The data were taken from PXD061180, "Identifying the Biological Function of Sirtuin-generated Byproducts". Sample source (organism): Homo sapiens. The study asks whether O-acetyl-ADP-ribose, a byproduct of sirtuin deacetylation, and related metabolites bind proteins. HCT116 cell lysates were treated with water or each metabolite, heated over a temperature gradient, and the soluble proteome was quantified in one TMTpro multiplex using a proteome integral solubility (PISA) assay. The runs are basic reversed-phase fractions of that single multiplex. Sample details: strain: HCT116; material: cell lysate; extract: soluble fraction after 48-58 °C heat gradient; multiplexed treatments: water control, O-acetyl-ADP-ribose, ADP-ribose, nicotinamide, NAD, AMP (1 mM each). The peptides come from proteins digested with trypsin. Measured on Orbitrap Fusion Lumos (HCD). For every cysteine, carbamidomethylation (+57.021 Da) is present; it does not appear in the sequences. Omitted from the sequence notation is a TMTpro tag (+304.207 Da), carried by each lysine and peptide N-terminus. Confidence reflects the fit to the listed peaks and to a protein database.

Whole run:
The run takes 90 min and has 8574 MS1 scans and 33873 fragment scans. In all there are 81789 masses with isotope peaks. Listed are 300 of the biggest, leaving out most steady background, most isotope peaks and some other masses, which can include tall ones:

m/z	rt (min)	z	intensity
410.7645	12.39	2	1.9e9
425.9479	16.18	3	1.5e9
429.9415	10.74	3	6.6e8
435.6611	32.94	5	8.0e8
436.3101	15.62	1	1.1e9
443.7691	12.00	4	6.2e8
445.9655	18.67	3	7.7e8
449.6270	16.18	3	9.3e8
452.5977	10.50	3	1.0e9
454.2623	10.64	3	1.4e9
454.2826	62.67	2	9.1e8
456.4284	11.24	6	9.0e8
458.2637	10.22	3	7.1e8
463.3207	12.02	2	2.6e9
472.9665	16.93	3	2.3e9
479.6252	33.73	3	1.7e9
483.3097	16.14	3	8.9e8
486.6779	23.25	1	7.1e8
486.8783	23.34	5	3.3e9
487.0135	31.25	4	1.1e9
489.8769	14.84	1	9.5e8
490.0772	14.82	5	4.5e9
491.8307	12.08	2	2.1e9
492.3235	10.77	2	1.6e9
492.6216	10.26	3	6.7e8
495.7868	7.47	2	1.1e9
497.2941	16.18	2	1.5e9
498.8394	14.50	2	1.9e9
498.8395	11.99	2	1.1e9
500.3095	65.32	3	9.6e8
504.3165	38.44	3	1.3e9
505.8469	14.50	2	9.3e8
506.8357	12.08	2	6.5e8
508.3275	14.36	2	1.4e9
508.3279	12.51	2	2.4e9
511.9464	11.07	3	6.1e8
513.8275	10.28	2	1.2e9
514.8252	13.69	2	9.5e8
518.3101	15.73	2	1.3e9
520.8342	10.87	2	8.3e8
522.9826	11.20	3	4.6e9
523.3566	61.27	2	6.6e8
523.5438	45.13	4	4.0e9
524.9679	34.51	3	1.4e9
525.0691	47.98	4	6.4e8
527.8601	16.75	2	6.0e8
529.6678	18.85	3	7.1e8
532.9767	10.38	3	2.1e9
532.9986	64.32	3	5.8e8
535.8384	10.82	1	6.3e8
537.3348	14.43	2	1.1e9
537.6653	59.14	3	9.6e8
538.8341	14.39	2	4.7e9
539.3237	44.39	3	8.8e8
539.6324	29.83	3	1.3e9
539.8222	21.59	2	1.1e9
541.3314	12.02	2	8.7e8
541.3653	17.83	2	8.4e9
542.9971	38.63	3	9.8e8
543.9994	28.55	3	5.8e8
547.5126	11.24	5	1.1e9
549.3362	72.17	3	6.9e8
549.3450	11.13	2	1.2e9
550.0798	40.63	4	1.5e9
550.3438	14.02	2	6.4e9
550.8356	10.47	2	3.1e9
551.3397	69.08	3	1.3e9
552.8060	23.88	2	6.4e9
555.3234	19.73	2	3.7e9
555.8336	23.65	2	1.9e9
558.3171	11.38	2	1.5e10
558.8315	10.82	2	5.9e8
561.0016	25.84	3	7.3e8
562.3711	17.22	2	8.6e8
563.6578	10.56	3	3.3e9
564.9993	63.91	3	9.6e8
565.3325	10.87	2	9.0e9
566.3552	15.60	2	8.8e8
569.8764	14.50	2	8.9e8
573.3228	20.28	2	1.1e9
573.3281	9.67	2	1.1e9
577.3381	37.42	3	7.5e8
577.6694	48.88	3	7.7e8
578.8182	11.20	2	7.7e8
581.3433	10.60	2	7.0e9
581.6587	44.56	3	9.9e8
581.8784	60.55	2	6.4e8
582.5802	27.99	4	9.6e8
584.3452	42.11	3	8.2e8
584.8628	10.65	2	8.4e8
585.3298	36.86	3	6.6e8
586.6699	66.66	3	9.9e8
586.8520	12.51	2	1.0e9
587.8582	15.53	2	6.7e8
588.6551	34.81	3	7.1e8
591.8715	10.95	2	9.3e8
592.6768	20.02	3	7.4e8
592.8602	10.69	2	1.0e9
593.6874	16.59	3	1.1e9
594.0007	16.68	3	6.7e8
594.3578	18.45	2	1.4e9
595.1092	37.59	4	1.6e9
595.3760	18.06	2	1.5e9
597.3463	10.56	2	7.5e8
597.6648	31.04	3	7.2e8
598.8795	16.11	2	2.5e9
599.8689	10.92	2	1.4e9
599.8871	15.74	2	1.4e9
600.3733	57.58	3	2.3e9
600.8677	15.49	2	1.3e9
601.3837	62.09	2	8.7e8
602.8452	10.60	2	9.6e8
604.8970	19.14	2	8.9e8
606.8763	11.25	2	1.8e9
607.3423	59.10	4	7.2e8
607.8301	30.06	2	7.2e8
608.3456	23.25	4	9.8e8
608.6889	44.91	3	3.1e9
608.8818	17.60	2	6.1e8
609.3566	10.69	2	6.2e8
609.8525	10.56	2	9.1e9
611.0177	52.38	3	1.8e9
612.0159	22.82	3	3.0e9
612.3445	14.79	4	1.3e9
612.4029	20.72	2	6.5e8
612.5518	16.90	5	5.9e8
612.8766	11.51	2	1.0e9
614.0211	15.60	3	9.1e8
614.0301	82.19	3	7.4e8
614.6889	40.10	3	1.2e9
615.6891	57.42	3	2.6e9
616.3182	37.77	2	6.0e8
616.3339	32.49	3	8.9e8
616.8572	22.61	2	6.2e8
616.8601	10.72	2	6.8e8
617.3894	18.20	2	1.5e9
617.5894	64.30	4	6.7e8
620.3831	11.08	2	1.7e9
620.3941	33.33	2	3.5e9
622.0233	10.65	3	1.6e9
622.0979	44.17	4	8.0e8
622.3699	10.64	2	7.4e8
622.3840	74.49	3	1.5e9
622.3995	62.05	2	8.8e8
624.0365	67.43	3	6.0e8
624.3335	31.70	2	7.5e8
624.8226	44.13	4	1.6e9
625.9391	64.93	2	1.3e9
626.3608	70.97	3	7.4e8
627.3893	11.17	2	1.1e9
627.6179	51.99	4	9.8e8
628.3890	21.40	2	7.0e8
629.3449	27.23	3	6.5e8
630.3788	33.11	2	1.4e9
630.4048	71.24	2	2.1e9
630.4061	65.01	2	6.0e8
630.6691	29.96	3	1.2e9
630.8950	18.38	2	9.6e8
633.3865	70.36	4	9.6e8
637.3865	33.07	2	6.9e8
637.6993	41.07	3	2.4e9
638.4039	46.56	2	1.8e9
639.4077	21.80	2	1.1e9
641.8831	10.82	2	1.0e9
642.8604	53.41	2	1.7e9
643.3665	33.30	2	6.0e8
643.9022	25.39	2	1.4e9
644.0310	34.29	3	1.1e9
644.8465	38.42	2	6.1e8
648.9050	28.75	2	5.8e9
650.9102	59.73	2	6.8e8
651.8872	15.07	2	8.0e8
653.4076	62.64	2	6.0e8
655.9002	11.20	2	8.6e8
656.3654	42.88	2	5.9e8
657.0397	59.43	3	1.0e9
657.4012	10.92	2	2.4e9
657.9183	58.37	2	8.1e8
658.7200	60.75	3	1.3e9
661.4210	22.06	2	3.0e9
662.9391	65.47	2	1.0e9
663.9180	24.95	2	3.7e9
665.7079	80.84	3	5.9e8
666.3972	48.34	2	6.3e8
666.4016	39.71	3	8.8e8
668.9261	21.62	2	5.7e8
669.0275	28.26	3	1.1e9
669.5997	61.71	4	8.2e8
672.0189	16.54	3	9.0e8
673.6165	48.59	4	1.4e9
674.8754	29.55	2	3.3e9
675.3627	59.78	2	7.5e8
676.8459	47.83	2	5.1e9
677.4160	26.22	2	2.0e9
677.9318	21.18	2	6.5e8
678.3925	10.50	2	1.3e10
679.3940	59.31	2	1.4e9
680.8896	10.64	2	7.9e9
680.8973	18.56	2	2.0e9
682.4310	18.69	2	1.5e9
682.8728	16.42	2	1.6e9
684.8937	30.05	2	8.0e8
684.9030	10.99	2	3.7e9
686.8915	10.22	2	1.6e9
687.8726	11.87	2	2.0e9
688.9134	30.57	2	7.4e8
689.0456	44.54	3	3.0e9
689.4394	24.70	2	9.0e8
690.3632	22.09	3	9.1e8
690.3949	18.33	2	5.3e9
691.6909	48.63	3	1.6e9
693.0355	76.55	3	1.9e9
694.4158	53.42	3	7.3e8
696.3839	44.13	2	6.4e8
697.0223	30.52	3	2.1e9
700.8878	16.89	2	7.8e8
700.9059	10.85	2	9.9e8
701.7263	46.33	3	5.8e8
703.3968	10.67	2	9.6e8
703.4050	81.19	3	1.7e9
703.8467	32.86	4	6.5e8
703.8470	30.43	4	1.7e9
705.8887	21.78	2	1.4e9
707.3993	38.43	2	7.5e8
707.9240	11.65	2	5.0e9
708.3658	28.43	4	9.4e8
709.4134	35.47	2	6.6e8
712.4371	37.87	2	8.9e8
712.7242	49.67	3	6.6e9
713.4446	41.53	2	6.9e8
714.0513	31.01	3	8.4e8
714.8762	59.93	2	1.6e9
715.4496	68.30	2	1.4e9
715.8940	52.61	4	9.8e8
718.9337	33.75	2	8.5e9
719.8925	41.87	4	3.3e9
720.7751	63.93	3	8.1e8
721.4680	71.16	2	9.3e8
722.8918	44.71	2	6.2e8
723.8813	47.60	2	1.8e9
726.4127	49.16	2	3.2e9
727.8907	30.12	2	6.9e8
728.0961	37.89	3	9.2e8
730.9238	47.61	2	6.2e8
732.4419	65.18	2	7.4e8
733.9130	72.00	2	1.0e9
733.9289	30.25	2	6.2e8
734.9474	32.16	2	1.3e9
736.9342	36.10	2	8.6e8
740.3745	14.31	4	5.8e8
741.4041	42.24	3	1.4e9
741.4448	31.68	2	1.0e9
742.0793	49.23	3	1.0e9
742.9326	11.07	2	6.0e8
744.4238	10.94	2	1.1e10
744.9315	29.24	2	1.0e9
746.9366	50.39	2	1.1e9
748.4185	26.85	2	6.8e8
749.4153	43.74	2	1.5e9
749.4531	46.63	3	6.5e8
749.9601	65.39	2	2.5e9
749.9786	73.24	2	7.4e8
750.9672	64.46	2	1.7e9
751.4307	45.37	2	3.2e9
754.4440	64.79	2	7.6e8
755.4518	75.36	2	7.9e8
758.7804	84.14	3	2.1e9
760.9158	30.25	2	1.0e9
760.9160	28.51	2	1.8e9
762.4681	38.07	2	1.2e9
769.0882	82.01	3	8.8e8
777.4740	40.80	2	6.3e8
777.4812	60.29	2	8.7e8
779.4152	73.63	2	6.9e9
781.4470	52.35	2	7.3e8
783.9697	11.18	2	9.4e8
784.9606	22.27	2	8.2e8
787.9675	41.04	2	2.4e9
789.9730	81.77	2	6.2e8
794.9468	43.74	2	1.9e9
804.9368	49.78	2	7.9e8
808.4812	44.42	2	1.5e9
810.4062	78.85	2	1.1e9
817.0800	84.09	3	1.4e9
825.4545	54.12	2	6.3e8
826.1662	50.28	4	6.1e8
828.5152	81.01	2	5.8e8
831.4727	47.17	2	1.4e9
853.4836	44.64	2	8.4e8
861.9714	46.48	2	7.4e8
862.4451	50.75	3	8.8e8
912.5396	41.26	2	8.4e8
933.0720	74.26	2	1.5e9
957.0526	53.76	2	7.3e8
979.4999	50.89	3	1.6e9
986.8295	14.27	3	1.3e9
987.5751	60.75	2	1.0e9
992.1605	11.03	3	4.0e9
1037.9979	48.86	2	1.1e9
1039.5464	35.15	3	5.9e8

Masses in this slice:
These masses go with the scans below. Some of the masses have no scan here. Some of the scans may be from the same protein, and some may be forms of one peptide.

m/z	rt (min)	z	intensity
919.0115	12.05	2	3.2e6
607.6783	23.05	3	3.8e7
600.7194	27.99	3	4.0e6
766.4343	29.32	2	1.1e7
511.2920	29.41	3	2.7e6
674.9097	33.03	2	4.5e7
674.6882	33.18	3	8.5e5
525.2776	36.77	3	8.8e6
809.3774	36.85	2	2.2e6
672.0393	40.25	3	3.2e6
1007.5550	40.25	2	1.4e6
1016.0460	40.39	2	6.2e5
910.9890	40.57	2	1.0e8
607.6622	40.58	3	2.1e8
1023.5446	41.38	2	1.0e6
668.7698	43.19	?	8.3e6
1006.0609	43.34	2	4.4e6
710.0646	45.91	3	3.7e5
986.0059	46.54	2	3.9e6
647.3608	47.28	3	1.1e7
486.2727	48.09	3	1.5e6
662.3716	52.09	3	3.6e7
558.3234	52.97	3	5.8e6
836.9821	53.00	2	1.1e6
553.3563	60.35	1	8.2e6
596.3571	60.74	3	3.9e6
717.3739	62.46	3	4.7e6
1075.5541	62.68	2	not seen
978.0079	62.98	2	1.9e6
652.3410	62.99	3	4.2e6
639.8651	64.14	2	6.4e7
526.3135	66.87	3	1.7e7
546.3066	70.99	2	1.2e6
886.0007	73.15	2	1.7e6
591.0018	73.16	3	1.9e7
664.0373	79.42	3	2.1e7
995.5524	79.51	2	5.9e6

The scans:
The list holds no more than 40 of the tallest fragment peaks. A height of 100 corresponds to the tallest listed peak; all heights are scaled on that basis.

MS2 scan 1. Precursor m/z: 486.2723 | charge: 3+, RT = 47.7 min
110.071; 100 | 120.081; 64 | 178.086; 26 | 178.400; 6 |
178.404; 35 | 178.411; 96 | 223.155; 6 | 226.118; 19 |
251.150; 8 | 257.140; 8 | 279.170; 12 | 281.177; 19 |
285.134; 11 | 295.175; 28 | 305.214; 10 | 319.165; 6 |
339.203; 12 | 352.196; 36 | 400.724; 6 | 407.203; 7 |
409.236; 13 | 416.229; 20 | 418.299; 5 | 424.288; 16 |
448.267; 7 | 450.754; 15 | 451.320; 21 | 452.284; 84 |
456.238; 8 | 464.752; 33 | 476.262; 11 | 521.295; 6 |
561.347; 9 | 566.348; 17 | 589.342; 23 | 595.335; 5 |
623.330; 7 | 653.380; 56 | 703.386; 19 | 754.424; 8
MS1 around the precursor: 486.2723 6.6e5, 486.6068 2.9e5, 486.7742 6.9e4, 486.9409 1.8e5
Fragment annotation: 110.071 is immonium H; 120.081 is immonium F; 223.155 is int. IH-CO; 226.118 is int. PQ; 251.150 is int. IH; 257.140 is int. HF-CO; 279.170 is y_2+; 285.134 is int. HF; 295.175 is b_2++; 305.214 is cleaved tag; 339.203 is int. PQI; 352.196 is b_3++; 400.724 is b_4++; 416.229 is y_3+; 424.288 is a_1+; 452.284 is b_1+; 456.238 is b_5-NH3++; 464.752 is b_5++; 476.262 is int. PQIH; 521.295 is b_6++; 561.347 is a_2+; 589.342 is b_2+; 623.330 is int. PQIHF; 703.386 is b_3+; 754.424 is y_6+
What it could be:
* FHNPQIHFL | 99%

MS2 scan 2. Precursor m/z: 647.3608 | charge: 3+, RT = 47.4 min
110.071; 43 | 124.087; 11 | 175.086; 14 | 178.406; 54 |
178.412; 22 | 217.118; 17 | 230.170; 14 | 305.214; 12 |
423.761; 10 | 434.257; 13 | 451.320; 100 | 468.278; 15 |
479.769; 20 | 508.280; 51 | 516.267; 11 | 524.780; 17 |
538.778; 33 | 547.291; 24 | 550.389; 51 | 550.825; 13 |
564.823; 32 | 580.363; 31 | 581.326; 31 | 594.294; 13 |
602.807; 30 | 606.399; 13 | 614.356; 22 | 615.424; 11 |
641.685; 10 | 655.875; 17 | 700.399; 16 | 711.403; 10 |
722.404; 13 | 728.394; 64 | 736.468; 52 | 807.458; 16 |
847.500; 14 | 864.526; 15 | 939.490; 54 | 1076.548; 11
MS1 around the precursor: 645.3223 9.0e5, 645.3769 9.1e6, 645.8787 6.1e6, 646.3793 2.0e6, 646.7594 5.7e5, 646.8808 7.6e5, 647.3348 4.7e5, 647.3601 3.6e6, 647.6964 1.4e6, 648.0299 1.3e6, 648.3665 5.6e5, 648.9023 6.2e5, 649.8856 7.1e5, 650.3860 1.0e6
Fragment annotation: 110.071 is immonium H; 305.214 is cleaved tag; 434.257 is b_1+; 451.320 is y_1+; 538.778 is b_6++; 550.389 is y_2+; 581.326 is b_2+; 594.294 is b_7-NH3++; 602.807 is b_7++; 641.685 is p-NH3+++; 700.399 is a_3+; 728.394 is b_3+; 736.468 is y_3+; 847.500 is y_4-NH3+; 864.526 is y_4+; 939.490 is b_5+; 1076.548 is b_6+
What it could be:
* EFFPNHQWVK | 99%

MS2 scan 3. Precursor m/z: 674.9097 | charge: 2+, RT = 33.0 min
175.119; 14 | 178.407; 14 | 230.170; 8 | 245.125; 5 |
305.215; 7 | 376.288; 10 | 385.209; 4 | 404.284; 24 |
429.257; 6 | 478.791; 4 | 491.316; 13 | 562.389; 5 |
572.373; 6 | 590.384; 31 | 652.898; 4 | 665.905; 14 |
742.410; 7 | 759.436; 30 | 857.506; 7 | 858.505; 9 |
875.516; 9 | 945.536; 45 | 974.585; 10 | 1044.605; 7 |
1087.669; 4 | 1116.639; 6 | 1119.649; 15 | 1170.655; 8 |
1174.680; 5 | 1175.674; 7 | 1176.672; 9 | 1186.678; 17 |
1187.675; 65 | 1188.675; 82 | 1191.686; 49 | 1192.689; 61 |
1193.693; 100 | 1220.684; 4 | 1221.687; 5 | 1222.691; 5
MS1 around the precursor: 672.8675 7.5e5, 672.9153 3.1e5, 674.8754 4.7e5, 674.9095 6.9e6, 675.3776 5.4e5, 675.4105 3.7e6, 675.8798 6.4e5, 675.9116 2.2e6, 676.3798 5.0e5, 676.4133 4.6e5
Fragment annotation: 175.119 is y_1+; 245.125 is y_2-NH3+; 305.215 is cleaved tag; 376.288 is a_1+; 385.209 is int. VPST; 404.284 is b_1+; 491.316 is b_2+; 562.389 is a_3+; 572.373 is b_3-H2O+; 590.384 is b_3+; 665.905 is p-H2O++; 742.410 is y_7-NH3+; 759.436 is y_7+; 857.506 is b_6-H2O+; 858.505 is y_8+; 875.516 is b_6+; 945.536 is y_9+; 974.585 is b_7+; 1087.669 is b_8+
What it could be:
* VSVPSTVISR | 99%

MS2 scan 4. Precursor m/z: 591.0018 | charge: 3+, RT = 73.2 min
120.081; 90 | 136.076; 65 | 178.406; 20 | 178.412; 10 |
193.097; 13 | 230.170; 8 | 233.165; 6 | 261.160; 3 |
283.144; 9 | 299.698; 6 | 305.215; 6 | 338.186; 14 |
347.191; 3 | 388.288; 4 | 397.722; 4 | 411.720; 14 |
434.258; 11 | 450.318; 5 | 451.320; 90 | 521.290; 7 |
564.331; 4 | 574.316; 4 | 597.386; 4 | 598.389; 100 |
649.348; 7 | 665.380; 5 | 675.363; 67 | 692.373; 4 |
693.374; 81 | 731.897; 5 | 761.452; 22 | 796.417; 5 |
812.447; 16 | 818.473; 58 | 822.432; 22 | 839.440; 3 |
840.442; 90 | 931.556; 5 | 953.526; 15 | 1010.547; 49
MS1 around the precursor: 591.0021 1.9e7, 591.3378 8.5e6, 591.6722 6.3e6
Fragment annotation: 120.081 is immonium F; 136.076 is immonium Y; 233.165 is int. FL-CO; 261.160 is int. FL; 299.698 is y_2++; 305.215 is cleaved tag; 434.258 is b_1+; 451.320 is y_1+; 521.290 is b_2+; 564.331 is a_3+; 574.316 is b_3-H2O+; 598.389 is y_2+; 665.380 is a_4+; 675.363 is b_4-H2O+; 693.374 is b_4+; 761.452 is y_3+; 812.447 is a_5+; 818.473 is y_4+; 822.432 is b_5-H2O+; 840.442 is b_5+; 931.556 is y_5+; 953.526 is b_6+; 1010.547 is b_7+
What it could be:
* ESATFLGYFK | 99%

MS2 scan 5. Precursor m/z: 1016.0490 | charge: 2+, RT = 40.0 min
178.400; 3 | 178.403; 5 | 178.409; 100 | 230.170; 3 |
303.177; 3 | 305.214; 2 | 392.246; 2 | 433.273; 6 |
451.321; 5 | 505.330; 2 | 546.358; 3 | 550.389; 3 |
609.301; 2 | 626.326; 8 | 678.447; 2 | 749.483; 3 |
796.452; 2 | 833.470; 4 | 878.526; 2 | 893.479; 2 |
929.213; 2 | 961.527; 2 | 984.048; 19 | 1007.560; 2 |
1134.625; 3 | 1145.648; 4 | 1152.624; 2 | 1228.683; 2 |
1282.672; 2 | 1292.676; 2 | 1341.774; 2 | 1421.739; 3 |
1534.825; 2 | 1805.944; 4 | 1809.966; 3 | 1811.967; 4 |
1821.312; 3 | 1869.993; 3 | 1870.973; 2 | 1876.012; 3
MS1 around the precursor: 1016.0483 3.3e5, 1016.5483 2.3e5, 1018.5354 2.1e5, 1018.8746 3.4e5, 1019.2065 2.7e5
Fragment annotation: 303.177 is y_2+; 305.214 is cleaved tag; 433.273 is b_1+; 546.358 is b_2+; 609.301 is y_5-NH3+; 626.326 is y_5+; 833.470 is b_5+; 893.479 is y_8-CH4SO+; 961.527 is b_6+; 984.048 is p-CH4SO++; 1134.625 is y_10-CH4SO+; 1145.648 is b_8+; 1228.683 is b_9-CH4SO+; 1292.676 is b_9+; 1341.774 is b_10-CH4SO+; 1421.739 is y_13-CH4SO+; 1534.825 is y_14-CH4SO+
What it could be:
* QLTADQIAM[Oxidation]LPPEQR | 90%

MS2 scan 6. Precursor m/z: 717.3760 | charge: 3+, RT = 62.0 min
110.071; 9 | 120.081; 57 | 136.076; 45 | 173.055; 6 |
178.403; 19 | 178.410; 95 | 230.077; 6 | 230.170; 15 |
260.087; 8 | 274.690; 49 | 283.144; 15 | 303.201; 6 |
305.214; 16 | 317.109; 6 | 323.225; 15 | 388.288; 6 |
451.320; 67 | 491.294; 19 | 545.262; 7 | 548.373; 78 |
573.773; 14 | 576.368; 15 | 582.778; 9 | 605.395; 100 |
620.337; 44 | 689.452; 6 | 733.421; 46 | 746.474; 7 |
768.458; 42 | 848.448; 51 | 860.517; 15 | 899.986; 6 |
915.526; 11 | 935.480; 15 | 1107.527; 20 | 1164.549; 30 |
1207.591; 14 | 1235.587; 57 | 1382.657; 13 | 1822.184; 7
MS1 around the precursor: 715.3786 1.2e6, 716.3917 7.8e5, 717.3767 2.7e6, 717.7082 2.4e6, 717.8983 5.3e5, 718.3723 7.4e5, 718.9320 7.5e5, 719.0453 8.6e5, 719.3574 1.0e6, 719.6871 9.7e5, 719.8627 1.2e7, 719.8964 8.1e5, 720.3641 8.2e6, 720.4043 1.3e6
Fragment annotation: 120.081 is immonium F; 136.076 is immonium Y; 173.055 is int. GD; 230.077 is int. GDG; 260.087 is int. N[Deamidated]SG; 274.690 is y_2++; 303.201 is y_3++; 305.214 is cleaved tag; 317.109 is int. SGDG; 451.320 is y_1+; 491.294 is b_1+; 548.373 is y_2+; 605.395 is y_3+; 620.337 is b_2+; 733.421 is b_3+; 768.458 is y_4+; 848.448 is b_4+; 915.526 is y_5+; 935.480 is b_5+; 1107.527 is b_7+; 1164.549 is b_8+; 1207.591 is a_9+; 1235.587 is b_9+; 1382.657 is b_10+
What it could be:
* WELN[Deamidated]SGDGAFYGPK | 99%

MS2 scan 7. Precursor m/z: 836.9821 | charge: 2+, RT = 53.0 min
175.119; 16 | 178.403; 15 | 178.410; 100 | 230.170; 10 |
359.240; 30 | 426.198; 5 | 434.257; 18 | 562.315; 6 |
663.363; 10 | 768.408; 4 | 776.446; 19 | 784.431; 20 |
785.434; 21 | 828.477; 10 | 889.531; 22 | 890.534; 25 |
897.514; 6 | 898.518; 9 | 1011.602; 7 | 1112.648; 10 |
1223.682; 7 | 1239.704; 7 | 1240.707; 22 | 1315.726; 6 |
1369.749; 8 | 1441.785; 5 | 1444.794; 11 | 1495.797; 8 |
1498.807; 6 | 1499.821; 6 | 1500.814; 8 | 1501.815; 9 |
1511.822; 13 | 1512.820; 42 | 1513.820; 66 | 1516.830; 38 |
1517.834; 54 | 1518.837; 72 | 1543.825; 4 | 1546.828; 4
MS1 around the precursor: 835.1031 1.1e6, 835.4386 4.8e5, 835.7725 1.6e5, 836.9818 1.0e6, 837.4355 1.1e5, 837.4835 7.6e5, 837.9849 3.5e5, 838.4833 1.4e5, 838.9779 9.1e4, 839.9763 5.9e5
Fragment annotation: 175.119 is y_1+; 359.240 is y_3+; 426.198 is int. PVND; 434.257 is b_1+; 562.315 is b_2+; 663.363 is b_3+; 776.446 is b_4+; 784.431 is y_7+; 889.531 is b_5+; 890.534 is b_5+ iso1; 897.514 is y_8+; 1239.704 is y_11+
What it could be:
* EQTLLPVNDALR | 99%

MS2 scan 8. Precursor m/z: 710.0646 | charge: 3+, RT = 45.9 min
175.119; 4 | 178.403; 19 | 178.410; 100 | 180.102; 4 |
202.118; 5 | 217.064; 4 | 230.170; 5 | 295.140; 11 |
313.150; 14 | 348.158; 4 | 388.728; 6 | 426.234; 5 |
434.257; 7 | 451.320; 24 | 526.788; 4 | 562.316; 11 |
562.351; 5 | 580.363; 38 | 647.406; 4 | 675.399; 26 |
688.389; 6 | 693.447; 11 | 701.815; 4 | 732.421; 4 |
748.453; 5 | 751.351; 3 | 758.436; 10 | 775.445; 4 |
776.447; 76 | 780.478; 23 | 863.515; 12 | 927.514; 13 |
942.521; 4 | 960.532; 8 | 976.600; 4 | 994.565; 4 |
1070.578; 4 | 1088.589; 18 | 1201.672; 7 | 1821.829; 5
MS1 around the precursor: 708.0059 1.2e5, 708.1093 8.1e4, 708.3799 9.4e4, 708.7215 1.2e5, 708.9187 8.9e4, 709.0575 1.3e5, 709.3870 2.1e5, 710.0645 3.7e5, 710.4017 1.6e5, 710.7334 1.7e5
Fragment annotation: 295.140 is int. PSQ-H2O; 313.150 is int. PSQ; 348.158 is int. IM[Oxidation]S; 426.234 is int. PSQI; 434.257 is b_1+; 451.320 is y_1+; 562.316 is b_2+; 562.351 is y_2-H2O+; 580.363 is y_2+; 647.406 is a_3+; 675.399 is b_3+; 693.447 is y_3+; 748.453 is a_4+; 758.436 is b_4-H2O+; 776.447 is b_4+; 780.478 is y_4+; 863.515 is y_5-CH4SO+; 927.514 is y_5+; 942.521 is b_6-H2O+; 960.532 is b_6+; 976.600 is y_6-CH4SO+; 1070.578 is b_7-H2O+; 1088.589 is b_7+; 1201.672 is b_8+
What it could be:
* EQLTPSQIM[Oxidation]SLEK | 99%

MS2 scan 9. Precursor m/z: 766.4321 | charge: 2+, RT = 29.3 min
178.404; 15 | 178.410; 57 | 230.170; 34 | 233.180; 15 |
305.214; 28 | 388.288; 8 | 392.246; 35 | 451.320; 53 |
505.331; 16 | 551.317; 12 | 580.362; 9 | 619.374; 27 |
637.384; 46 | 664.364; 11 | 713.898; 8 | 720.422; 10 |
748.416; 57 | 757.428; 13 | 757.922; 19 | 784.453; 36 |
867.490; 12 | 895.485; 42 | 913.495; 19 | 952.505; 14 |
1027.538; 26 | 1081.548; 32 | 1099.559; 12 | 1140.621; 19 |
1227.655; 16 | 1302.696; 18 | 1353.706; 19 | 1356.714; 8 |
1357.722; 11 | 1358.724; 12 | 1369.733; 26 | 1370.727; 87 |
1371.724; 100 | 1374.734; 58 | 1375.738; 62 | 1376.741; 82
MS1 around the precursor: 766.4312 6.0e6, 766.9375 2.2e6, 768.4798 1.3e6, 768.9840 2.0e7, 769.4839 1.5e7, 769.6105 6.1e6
Fragment annotation: 305.214 is cleaved tag; 392.246 is b_1+; 451.320 is y_1+; 505.331 is b_2+; 580.362 is y_2+; 619.374 is b_3+; 637.384 is y_3+; 720.422 is a_4+; 748.416 is b_4+; 757.428 is p-H2O++; 757.922 is p-NH3++; 784.453 is y_4+; 867.490 is a_5+; 895.485 is b_5+; 913.495 is y_5+; 952.505 is b_6+; 1027.538 is y_6+; 1081.548 is b_7+; 1140.621 is y_7+
What it could be:
* SLNEFGEK | 99%

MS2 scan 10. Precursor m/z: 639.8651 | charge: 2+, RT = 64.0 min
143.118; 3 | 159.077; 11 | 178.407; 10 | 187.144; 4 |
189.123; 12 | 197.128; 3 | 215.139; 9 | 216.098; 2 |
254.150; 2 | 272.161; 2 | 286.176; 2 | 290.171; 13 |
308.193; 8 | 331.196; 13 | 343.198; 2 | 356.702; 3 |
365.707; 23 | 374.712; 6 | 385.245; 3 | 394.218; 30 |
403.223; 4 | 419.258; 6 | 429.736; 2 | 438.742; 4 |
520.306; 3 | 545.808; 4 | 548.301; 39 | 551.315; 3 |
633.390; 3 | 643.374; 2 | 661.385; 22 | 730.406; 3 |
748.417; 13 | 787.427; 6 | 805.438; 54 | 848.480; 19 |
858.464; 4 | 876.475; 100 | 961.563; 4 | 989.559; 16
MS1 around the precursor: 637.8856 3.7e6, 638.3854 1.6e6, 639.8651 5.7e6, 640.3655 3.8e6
Fragment annotation: 159.077 is int. TG; 187.144 is int. LT-CO; 189.123 is y_2+; 197.128 is int. LT-H2O; 215.139 is int. LT; 216.098 is int. SGA; 272.161 is y_3-H2O+; 286.176 is int. ALT; 290.171 is y_3+; 343.198 is int. GALT; 385.245 is y_4-H2O+; 419.258 is b_1+; 520.306 is a_2+; 548.301 is b_2+; 633.390 is a_3+; 643.374 is b_3-H2O+; 661.385 is b_3+; 730.406 is b_4-H2O+; 748.417 is b_4+; 787.427 is b_5-H2O+; 805.438 is b_5+; 848.480 is a_6+; 858.464 is b_6-H2O+; 876.475 is b_6+; 961.563 is a_7+; 989.559 is b_7+
What it could be:
* NELSGALTGL | 99%

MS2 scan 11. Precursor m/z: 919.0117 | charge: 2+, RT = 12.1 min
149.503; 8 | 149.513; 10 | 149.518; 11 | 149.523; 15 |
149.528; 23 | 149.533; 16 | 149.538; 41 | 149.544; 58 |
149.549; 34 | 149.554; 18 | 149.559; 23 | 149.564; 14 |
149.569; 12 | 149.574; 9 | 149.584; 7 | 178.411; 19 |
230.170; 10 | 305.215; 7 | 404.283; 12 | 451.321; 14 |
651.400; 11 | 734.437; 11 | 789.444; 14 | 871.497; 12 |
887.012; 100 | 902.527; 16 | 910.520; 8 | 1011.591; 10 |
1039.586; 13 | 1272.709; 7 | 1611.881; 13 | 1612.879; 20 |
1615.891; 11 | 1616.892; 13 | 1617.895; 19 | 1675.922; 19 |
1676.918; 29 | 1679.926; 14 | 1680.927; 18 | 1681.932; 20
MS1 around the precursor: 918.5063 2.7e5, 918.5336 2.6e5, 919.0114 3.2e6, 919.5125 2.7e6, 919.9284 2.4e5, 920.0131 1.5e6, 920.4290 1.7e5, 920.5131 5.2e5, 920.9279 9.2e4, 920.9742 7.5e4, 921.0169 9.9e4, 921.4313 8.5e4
Fragment annotation: 305.215 is cleaved tag; 404.283 is b_1+; 451.321 is y_1+; 651.400 is y_3+; 734.437 is y_4-CH4SO+; 789.444 is b_4+; 871.497 is y_5-CH4SO+; 887.012 is p-CH4SO++; 902.527 is b_5+; 1011.591 is a_6+; 1039.586 is b_6+
What it could be:
* VQEQLHM[Oxidation]AEK | 90%

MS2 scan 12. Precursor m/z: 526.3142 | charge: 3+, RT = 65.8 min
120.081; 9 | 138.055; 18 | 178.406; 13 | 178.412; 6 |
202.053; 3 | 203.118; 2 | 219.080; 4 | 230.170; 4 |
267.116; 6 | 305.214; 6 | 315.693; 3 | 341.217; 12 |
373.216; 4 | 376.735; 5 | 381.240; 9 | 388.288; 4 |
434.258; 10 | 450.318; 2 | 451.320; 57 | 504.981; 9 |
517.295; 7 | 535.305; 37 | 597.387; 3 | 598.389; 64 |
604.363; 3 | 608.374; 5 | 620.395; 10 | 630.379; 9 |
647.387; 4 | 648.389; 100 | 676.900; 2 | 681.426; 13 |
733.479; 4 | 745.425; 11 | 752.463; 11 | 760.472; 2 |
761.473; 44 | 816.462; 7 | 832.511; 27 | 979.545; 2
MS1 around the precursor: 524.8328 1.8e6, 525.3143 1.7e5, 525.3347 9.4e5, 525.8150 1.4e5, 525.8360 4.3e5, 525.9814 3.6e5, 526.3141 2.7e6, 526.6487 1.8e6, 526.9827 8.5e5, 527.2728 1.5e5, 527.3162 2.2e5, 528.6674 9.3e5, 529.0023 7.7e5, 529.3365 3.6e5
Fragment annotation: 120.081 is immonium F; 219.080 is int. AM[Oxidation]; 305.214 is cleaved tag; 341.217 is y_3-CH4SO++; 373.216 is y_3++; 434.258 is b_1+; 451.320 is y_1+; 504.981 is p-CH4SO+++; 517.295 is b_2-H2O+; 535.305 is b_2+; 598.389 is y_2+; 620.395 is a_3+; 630.379 is b_3-H2O+; 648.389 is b_3+; 681.426 is y_3-CH4SO+; 733.479 is a_4+; 745.425 is y_3+; 752.463 is y_4-CH4SO+; 761.473 is b_4+; 816.462 is y_4+; 832.511 is b_5+; 979.545 is b_6+
What it could be:
* ETLLAM[Oxidation]FK | 99%

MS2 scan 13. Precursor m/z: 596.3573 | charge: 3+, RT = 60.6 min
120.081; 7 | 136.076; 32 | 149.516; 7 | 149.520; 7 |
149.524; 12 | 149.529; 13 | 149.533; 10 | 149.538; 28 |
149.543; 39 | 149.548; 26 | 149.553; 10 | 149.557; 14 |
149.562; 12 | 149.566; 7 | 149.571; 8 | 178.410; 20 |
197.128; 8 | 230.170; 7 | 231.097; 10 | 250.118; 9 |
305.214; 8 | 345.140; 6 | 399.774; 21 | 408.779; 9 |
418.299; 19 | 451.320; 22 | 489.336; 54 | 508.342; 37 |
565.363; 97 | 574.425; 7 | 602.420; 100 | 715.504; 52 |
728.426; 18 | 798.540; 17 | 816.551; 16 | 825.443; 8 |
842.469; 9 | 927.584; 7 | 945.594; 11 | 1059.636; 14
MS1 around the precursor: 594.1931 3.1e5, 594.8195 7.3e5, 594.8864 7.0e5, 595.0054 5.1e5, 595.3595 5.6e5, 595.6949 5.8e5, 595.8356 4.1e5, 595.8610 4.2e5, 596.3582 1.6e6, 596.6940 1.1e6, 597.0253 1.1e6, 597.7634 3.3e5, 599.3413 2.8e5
Fragment annotation: 136.076 is immonium Y; 231.097 is int. TE; 305.214 is cleaved tag; 345.140 is int. TEN; 418.299 is b_1+; 451.320 is y_1+; 489.336 is b_2+; 508.342 is y_2+; 565.363 is y_3+; 574.425 is a_3+; 602.420 is b_3+; 715.504 is b_4+; 728.426 is y_4+; 798.540 is b_5-H2O+; 816.551 is b_5+; 825.443 is y_5-NH3+; 842.469 is y_5+; 927.584 is b_6-H2O+; 945.594 is b_6+; 1059.636 is b_7+
What it could be:
* IAILTENYGGK | 99%

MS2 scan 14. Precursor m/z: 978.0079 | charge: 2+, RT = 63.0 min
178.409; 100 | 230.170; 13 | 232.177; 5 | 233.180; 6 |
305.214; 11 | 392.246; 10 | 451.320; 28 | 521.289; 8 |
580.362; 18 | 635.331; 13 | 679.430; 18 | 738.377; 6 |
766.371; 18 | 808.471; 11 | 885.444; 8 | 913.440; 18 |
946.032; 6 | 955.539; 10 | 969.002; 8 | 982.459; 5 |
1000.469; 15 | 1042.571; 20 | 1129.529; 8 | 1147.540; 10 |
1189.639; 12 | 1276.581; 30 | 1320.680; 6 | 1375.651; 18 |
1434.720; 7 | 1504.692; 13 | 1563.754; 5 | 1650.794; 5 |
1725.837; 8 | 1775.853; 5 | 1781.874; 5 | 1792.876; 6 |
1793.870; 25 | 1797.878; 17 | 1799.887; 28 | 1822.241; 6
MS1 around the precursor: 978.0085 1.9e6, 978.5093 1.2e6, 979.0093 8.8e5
Fragment annotation: 305.214 is cleaved tag; 392.246 is b_1+; 451.320 is y_1+; 521.289 is b_2+; 580.362 is y_2+; 635.331 is b_3+; 679.430 is y_3+; 738.377 is a_4+; 766.371 is b_4+; 808.471 is y_4+; 885.444 is a_5+; 913.440 is b_5+; 955.539 is y_5+; 969.002 is p-H2O++; 982.459 is b_6-H2O+; 1000.469 is b_6+; 1042.571 is y_6+; 1129.529 is b_7-H2O+; 1147.540 is b_7+; 1189.639 is y_7+; 1276.581 is b_8+; 1320.680 is y_8+; 1375.651 is b_9+; 1434.720 is y_9+; 1504.692 is b_10+; 1563.754 is y_10+
What it could be:
* SENMFSFEVEK | 99%

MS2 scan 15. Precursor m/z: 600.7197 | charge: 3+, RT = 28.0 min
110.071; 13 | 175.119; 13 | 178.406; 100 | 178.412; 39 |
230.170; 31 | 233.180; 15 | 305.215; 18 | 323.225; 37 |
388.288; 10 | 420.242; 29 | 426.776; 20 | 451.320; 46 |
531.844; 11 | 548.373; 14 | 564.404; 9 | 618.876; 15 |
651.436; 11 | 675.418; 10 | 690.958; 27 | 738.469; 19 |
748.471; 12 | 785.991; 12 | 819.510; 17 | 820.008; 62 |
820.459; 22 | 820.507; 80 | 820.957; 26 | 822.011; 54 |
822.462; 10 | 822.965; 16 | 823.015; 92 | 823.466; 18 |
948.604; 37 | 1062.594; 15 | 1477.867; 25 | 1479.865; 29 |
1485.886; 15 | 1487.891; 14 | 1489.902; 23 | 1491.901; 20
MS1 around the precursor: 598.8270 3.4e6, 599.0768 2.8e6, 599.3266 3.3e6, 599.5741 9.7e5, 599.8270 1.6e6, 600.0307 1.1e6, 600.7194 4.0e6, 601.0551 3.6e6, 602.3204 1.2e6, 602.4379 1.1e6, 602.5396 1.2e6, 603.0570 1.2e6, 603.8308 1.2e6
Fragment annotation: 305.215 is cleaved tag; 420.242 is b_1+; 426.776 is b_2++; 451.320 is y_1+; 531.844 is b_4++; 564.404 is y_2+; 618.876 is b_6++; 651.436 is y_3+; 675.418 is b_7++; 690.958 is y_7++; 738.469 is y_4+; 948.604 is y_6+
What it could be:
* DKPLSSIK | 99%

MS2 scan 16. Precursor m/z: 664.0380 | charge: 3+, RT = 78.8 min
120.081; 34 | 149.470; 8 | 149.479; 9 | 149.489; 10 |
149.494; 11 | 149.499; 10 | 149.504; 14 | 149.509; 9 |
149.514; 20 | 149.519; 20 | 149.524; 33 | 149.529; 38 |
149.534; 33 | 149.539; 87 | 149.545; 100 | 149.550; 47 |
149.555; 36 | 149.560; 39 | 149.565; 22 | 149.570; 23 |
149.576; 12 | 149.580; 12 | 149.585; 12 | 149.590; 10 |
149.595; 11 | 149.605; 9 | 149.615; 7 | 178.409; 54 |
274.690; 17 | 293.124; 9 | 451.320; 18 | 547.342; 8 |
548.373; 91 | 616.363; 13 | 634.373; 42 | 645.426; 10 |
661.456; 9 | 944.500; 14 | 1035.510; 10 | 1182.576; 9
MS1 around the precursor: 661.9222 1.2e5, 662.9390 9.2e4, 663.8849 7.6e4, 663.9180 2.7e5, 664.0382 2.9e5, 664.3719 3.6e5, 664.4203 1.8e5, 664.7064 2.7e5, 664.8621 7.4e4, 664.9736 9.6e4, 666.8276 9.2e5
Fragment annotation: 120.081 is immonium F; 274.690 is y_2++; 451.320 is y_1+; 547.342 is b_2+; 548.373 is y_2+; 616.363 is b_3-H2O+; 634.373 is b_3+; 661.456 is y_3+; 1035.510 is b_7+; 1182.576 is b_8+
What it could be:
* ELSPGSCFFLPK | 99%

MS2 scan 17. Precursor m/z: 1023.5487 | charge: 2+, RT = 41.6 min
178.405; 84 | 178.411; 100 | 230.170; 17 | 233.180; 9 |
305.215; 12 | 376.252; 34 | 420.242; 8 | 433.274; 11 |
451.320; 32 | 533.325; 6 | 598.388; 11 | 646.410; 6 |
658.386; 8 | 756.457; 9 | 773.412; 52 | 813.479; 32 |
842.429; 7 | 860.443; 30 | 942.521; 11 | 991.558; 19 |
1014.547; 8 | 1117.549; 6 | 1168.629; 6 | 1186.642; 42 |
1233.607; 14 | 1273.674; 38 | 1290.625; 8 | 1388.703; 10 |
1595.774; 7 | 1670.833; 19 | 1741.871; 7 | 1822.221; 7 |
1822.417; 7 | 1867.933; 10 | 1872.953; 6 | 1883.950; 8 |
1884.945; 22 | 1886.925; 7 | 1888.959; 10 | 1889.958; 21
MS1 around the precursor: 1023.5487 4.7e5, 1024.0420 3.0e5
Fragment annotation: 305.215 is cleaved tag; 376.252 is b_1+; 433.274 is b_2+; 451.320 is y_1+; 598.388 is y_2+; 658.386 is b_4+; 756.457 is y_4+; 773.412 is b_5+; 813.479 is y_5+; 842.429 is b_6-H2O+; 860.443 is b_6+; 942.521 is y_6+; 1014.547 is p-H2O++; 1168.629 is y_8-H2O+; 1186.642 is y_8+; 1233.607 is b_9+; 1273.674 is y_9+; 1290.625 is b_10+; 1388.703 is y_10+; 1595.774 is b_13+; 1670.833 is y_13+
What it could be:
* AGPQDSPFEGGTFK | 90%

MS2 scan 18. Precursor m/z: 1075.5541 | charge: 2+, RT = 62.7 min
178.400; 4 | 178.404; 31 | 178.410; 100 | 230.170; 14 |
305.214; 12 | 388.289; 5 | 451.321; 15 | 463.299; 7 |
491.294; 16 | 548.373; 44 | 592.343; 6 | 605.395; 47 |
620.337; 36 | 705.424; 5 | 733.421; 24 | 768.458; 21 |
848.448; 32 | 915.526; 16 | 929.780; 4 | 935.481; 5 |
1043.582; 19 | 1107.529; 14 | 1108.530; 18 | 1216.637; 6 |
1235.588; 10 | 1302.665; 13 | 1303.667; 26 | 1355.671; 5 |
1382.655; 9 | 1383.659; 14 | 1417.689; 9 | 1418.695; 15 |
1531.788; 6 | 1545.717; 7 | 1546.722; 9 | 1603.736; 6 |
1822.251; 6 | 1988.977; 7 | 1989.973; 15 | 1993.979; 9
Same neutral mass as scan 6, in a different charge state. The peaks in common include scan 6's b_7+, b_9+, b_10+, y_1+, y_2+, y_3+, y_4+ and y_5+.
Fragment annotation: 305.214 is cleaved tag; 451.321 is y_1+; 463.299 is a_1+; 491.294 is b_1+; 548.373 is y_2+; 592.343 is a_2+; 605.395 is y_3+; 620.337 is b_2+; 705.424 is a_3+; 733.421 is b_3+; 768.458 is y_4+; 848.448 is b_4+; 915.526 is y_5+; 935.481 is b_5+; 1043.582 is y_7+; 1107.529 is b_7+; 1108.530 is b_7+ iso1; 1235.588 is b_9+; 1302.665 is y_10+; 1382.655 is b_10+; 1383.659 is b_10+ iso1; 1417.689 is y_11+; 1418.695 is y_11+ iso1; 1545.717 is b_11+; 1546.722 is b_11+ iso1
What it could be:
* WELN[Deamidated]SGDGAFYGPK | 99%

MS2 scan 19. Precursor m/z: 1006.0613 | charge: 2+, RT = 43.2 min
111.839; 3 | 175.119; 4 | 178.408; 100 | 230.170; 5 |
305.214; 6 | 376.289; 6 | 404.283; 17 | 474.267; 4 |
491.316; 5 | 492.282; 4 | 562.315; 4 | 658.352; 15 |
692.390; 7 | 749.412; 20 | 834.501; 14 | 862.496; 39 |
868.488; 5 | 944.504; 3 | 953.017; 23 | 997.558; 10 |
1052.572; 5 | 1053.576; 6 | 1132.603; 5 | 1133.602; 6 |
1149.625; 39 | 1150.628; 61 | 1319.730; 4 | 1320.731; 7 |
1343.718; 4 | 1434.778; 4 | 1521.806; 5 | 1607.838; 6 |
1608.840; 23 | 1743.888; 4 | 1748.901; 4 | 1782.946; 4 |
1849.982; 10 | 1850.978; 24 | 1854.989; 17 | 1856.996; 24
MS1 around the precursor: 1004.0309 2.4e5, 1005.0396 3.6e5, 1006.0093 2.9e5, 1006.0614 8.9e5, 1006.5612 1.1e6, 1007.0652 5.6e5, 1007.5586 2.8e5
Fragment annotation: 175.119 is y_1+; 305.214 is cleaved tag; 376.289 is a_1+; 404.283 is b_1+; 474.267 is y_4+; 491.316 is b_2+; 492.282 is int. PPSPI; 658.352 is y_6+; 692.390 is b_4+; 749.412 is b_5+; 834.501 is a_6+; 862.496 is b_6+; 868.488 is y_8+; 1052.572 is y_10+; 1053.576 is y_10+ iso1; 1132.603 is y_11-NH3+; 1133.602 is y_11-NH3+ iso1; 1149.625 is y_11+; 1319.730 is y_13+; 1607.838 is y_16+
What it could be:
* VSSNGLPPSPIPSPTTR | 99%

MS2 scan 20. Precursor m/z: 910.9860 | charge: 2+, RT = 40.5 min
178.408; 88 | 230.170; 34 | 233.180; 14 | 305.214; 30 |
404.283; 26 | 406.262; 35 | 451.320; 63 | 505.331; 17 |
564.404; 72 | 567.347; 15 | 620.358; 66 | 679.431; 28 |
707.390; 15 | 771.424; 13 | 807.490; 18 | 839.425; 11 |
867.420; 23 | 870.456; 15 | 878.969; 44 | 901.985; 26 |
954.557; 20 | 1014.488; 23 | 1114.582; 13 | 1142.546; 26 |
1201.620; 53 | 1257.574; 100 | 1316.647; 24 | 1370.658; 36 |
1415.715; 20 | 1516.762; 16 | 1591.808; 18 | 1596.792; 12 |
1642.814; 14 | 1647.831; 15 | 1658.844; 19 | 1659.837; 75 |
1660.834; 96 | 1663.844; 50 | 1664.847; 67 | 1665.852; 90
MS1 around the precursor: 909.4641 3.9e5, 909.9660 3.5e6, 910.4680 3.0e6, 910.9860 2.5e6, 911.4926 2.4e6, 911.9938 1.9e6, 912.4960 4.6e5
Fragment annotation: 305.214 is cleaved tag; 406.262 is b_1+; 451.320 is y_1+; 505.331 is b_2+; 564.404 is y_2+; 620.358 is b_3+; 679.431 is y_3+; 707.390 is b_4+; 807.490 is y_4+; 839.425 is a_5+; 867.420 is b_5+; 901.985 is p-H2O++; 954.557 is y_5+; 1014.488 is b_6+; 1114.582 is y_6+; 1142.546 is b_7+; 1201.620 is y_7+; 1257.574 is b_8+; 1316.647 is y_8+; 1370.658 is b_9+; 1415.715 is y_9+
What it could be:
* TVDSCFQDLK | 99%

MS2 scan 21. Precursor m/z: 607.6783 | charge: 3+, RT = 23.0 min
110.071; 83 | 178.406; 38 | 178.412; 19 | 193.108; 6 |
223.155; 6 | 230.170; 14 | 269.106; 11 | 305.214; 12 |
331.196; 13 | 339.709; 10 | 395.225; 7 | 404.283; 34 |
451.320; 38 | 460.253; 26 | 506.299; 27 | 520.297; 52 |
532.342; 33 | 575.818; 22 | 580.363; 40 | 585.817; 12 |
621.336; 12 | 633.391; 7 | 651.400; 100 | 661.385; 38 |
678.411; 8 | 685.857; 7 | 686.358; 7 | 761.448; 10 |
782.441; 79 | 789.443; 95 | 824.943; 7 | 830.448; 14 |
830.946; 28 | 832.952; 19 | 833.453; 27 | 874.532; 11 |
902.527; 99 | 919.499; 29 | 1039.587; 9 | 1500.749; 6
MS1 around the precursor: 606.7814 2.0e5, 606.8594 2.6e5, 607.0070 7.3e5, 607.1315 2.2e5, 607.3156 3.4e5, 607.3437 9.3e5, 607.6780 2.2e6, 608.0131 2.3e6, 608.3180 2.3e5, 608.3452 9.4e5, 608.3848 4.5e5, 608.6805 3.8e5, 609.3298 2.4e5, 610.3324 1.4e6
Relative to scan 11, this peptide measures about 16.00 Da lighter. Recurring here: that scan's b_1+, b_4+, b_5+, b_6+, y_1+ and y_3+.
Fragment annotation: 110.071 is immonium H; 269.106 is int. HM; 305.214 is cleaved tag; 404.283 is b_1+; 451.320 is y_1+; 460.253 is y_5++; 520.297 is b_6++; 532.342 is b_2+; 580.363 is y_2+; 585.817 is b_7++; 621.336 is b_8++; 633.391 is a_3+; 651.400 is y_3+; 661.385 is b_3+; 685.857 is b_9++; 686.358 is b_9++ iso1; 761.448 is a_4+; 782.441 is y_4+; 789.443 is b_4+; 874.532 is a_5+; 902.527 is b_5+; 919.499 is y_5+; 1039.587 is b_6+
What it could be:
* VQEQLHMAEK | 99%

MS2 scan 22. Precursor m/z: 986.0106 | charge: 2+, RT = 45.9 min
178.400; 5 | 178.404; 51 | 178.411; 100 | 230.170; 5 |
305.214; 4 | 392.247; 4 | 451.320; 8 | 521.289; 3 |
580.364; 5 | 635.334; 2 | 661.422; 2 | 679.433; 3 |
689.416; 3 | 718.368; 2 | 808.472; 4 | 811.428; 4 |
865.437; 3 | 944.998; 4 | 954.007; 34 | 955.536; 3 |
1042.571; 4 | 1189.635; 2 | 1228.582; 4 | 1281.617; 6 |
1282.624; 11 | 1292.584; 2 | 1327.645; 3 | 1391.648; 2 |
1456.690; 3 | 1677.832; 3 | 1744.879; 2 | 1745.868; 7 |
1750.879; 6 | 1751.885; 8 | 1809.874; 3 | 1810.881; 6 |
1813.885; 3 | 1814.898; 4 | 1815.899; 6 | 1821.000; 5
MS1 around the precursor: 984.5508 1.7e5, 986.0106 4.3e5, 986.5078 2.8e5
Compared with scan 14, the neutral mass is about 16.01 Da heavier. The peaks in common include that scan's b_3+, y_1+, y_2+, y_3+, y_4+, y_5+, y_6+ and y_7+. Shifted by that mass: that scan's b_8+ to 1292.584, b_9+ to 1391.648.
Fragment annotation: 305.214 is cleaved tag; 392.247 is b_1+; 451.320 is y_1+; 521.289 is b_2+; 580.364 is y_2+; 635.334 is b_3+; 661.422 is y_3-H2O+; 679.433 is y_3+; 718.368 is b_4-CH4SO+; 808.472 is y_4+; 865.437 is b_5-CH4SO+; 954.007 is p-CH4SO++; 955.536 is y_5+; 1042.571 is y_6+; 1189.635 is y_7+; 1228.582 is b_8-CH4SO+; 1292.584 is b_8+; 1327.645 is b_9-CH4SO+; 1391.648 is b_9+; 1456.690 is b_10-CH4SO+
What it could be:
* SENM[Oxidation]FSFEVEK | 90%

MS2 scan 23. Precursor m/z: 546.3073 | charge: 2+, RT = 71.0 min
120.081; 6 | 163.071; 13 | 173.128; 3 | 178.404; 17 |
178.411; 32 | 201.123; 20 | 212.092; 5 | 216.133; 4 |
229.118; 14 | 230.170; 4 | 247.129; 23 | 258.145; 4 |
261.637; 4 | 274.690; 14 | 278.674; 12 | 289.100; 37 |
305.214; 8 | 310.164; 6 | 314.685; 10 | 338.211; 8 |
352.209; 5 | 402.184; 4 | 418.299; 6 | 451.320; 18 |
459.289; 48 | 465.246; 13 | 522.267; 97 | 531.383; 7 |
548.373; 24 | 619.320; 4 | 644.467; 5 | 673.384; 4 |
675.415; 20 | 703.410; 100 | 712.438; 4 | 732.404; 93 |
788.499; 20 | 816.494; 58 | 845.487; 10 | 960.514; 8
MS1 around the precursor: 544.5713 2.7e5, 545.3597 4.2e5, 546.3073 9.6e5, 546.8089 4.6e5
Fragment annotation: 229.118 is y_2-H2O+; 247.129 is y_2+; 305.214 is cleaved tag; 465.246 is b_1+; 522.267 is b_2+; 619.320 is b_3+; 732.404 is b_4+; 845.487 is b_5+; 960.514 is b_6+
What it could be:
* CGPLIDL | 99%

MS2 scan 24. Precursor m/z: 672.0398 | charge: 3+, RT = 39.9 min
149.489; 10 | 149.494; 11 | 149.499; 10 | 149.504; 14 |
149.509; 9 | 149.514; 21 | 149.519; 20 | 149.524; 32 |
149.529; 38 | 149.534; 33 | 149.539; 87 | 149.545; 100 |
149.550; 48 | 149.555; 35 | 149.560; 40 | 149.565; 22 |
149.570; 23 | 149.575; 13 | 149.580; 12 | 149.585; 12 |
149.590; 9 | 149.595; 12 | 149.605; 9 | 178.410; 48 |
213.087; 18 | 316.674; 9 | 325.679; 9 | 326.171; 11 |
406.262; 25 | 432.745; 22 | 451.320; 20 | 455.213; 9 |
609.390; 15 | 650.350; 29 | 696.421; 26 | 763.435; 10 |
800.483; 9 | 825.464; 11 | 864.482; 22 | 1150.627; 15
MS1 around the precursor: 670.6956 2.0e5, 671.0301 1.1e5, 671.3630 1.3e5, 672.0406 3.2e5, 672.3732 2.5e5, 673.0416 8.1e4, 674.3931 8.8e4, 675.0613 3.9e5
Fragment annotation: 406.262 is b_1+; 451.320 is y_1+; 609.390 is y_3+; 650.350 is b_3+; 696.421 is y_4+; 763.435 is b_4+; 800.483 is b_5-CH4SO+; 825.464 is y_5+; 864.482 is b_5+; 1150.627 is y_8+
What it could be:
* TPM[Oxidation]ITPDLESGTK | 99%

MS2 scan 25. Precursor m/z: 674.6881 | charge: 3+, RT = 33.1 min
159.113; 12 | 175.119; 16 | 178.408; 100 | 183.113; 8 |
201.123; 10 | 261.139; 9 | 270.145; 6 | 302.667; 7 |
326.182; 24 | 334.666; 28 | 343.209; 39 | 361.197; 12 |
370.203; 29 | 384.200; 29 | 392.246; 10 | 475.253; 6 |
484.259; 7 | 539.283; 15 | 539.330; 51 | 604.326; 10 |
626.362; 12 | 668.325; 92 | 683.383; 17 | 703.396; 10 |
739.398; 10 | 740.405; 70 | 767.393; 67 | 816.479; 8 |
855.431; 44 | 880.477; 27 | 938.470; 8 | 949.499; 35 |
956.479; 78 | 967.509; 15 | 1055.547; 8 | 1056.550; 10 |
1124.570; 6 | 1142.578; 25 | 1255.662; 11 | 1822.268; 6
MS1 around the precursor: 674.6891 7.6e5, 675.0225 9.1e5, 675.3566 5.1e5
Fragment annotation: 175.119 is y_1+; 183.113 is int. LS-H2O; 201.123 is int. LS; 326.182 is y_3-NH3+; 343.209 is y_3+; 392.246 is b_1+; 539.283 is b_2+; 539.330 is y_5+; 604.326 is b_3-CH4SO+; 626.362 is y_6+; 668.325 is b_3+; 683.383 is y_7+; 703.396 is b_4-CH4SO+; 739.398 is a_4+; 740.405 is y_8+; 767.393 is b_4+; 816.479 is b_5-CH4SO+; 855.431 is y_9+; 880.477 is b_5+; 938.470 is y_10-H2O+; 949.499 is b_6-H2O+; 956.479 is y_10+; 967.509 is b_6+; 1055.547 is y_11+; 1056.550 is y_11+ iso1; 1124.570 is y_12-H2O+; 1142.578 is y_12+; 1255.662 is y_13+
What it could be:
* SM[Oxidation]EVLSVTDGGSPVPAR | 99%

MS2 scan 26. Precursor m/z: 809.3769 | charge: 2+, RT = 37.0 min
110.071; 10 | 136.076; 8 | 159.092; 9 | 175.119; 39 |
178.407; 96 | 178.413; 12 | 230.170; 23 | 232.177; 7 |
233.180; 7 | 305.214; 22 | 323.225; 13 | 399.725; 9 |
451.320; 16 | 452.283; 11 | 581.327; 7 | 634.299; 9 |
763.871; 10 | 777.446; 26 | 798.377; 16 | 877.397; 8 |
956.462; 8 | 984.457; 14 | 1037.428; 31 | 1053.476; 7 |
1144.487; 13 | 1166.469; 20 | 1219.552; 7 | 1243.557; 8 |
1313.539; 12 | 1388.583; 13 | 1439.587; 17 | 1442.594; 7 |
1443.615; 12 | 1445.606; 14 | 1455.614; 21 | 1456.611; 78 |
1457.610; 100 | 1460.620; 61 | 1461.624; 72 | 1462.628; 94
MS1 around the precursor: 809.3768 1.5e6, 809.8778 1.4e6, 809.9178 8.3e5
Fragment annotation: 159.092 is immonium W; 175.119 is y_1+; 305.214 is cleaved tag; 452.283 is b_1+; 581.327 is b_2+; 634.299 is y_5+; 798.377 is b_4+; 877.397 is y_7+; 956.462 is a_5+; 984.457 is b_5+; 1037.428 is y_8+; 1144.487 is b_6+; 1166.469 is y_9+; 1243.557 is b_7+
What it could be:
* FECGWCVAER | 99%

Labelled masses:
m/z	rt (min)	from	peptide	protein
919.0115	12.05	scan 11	VQEQLHM[Oxidation]AEK	LZTFL1
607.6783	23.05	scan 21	VQEQLHMAEK	LZTFL1
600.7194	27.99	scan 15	DKPLSSIK	BRSK2 (or a close relative)
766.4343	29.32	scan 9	SLNEFGEK	TARS1
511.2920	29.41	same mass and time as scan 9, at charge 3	SLNEFGEK	TARS1
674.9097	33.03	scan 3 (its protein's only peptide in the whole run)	VSVPSTVISR	ANKRD17 (rests on one peptide)
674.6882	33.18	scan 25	SM[Oxidation]EVLSVTDGGSPVPAR	BRSK2
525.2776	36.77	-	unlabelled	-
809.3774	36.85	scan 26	FECGWCVAER	PLXNA1
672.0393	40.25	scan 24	TPM[Oxidation]ITPDLESGTK	PLXNA1
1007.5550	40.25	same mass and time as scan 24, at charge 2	TPM[Oxidation]ITPDLESGTK	PLXNA1
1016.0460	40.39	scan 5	QLTADQIAM[Oxidation]LPPEQR	CSTF2 (or a close relative)
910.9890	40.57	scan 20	TVDSCFQDLK	LZTFL1
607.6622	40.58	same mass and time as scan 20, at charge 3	TVDSCFQDLK	LZTFL1
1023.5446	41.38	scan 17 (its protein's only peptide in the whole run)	AGPQDSPFEGGTFK	UBE2N (rests on one peptide)
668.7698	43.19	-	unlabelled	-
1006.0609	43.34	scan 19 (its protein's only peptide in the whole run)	VSSNGLPPSPIPSPTTR	PABIR1 (rests on one peptide)
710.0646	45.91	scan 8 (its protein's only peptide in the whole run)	EQLTPSQIM[Oxidation]SLEK	TFAM (rests on one peptide)
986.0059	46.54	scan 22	SENM[Oxidation]FSFEVEK	TARS1
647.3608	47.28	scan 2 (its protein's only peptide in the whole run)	EFFPNHQWVK	PTPN1 (rests on one peptide)
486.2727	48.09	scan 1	FHNPQIHFL	CDH1
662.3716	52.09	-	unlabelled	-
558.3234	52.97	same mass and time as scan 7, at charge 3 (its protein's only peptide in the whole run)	EQTLLPVNDALR	MTMR6 (rests on one peptide)
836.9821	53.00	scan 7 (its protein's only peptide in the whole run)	EQTLLPVNDALR	MTMR6 (rests on one peptide)
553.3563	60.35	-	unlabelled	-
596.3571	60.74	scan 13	IAILTENYGGK	TARS1
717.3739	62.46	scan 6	WELN[Deamidated]SGDGAFYGPK	TARS1
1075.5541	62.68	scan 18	WELN[Deamidated]SGDGAFYGPK	TARS1
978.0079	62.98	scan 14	SENMFSFEVEK	TARS1
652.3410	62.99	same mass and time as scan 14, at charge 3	SENMFSFEVEK	TARS1
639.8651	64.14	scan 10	NELSGALTGL	TARS1
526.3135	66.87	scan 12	ETLLAM[Oxidation]FK	TARS1
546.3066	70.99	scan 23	CGPLIDL	TARS1 (or a close relative)
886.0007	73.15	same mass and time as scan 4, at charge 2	ESATFLGYFK	GSN
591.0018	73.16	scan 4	ESATFLGYFK	GSN
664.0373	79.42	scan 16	ELSPGSCFFLPK	TARS1
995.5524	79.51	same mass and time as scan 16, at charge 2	ELSPGSCFFLPK	TARS1

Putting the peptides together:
- Scans 6, 9, 10, 12, 13, 14, 16, 18, 22 and 23: 8 peptides of Threonine--tRNA ligase 1, cytoplasmic (TARS1, P26639). These scans cover residues 224-231, 254-260, 337-348, 393-403, 443-452, 522-543 and 601-611 of its 723 residues. 1 of the peptides could also come from a close relative.
- Scans 11, 20 and 21: 2 peptides of Leucine zipper transcription factor-like protein 1 (LZTFL1, Q9NQ48). These scans cover residues 31-40 and 250-259 of its 299 residues.
- Scans 15 and 25: 2 peptides of Serine/threonine-protein kinase BRSK2 (BRSK2, Q8IWQ3). These scans cover residues 382-398 and 540-547 of its 736 residues. 1 of the peptides could also come from a close relative.
- Scans 24 and 26: 2 peptides of Plexin-A1 (PLXNA1, Q9UIW2). These scans cover residues 826-835 and 1640-1652 of its 1896 residues.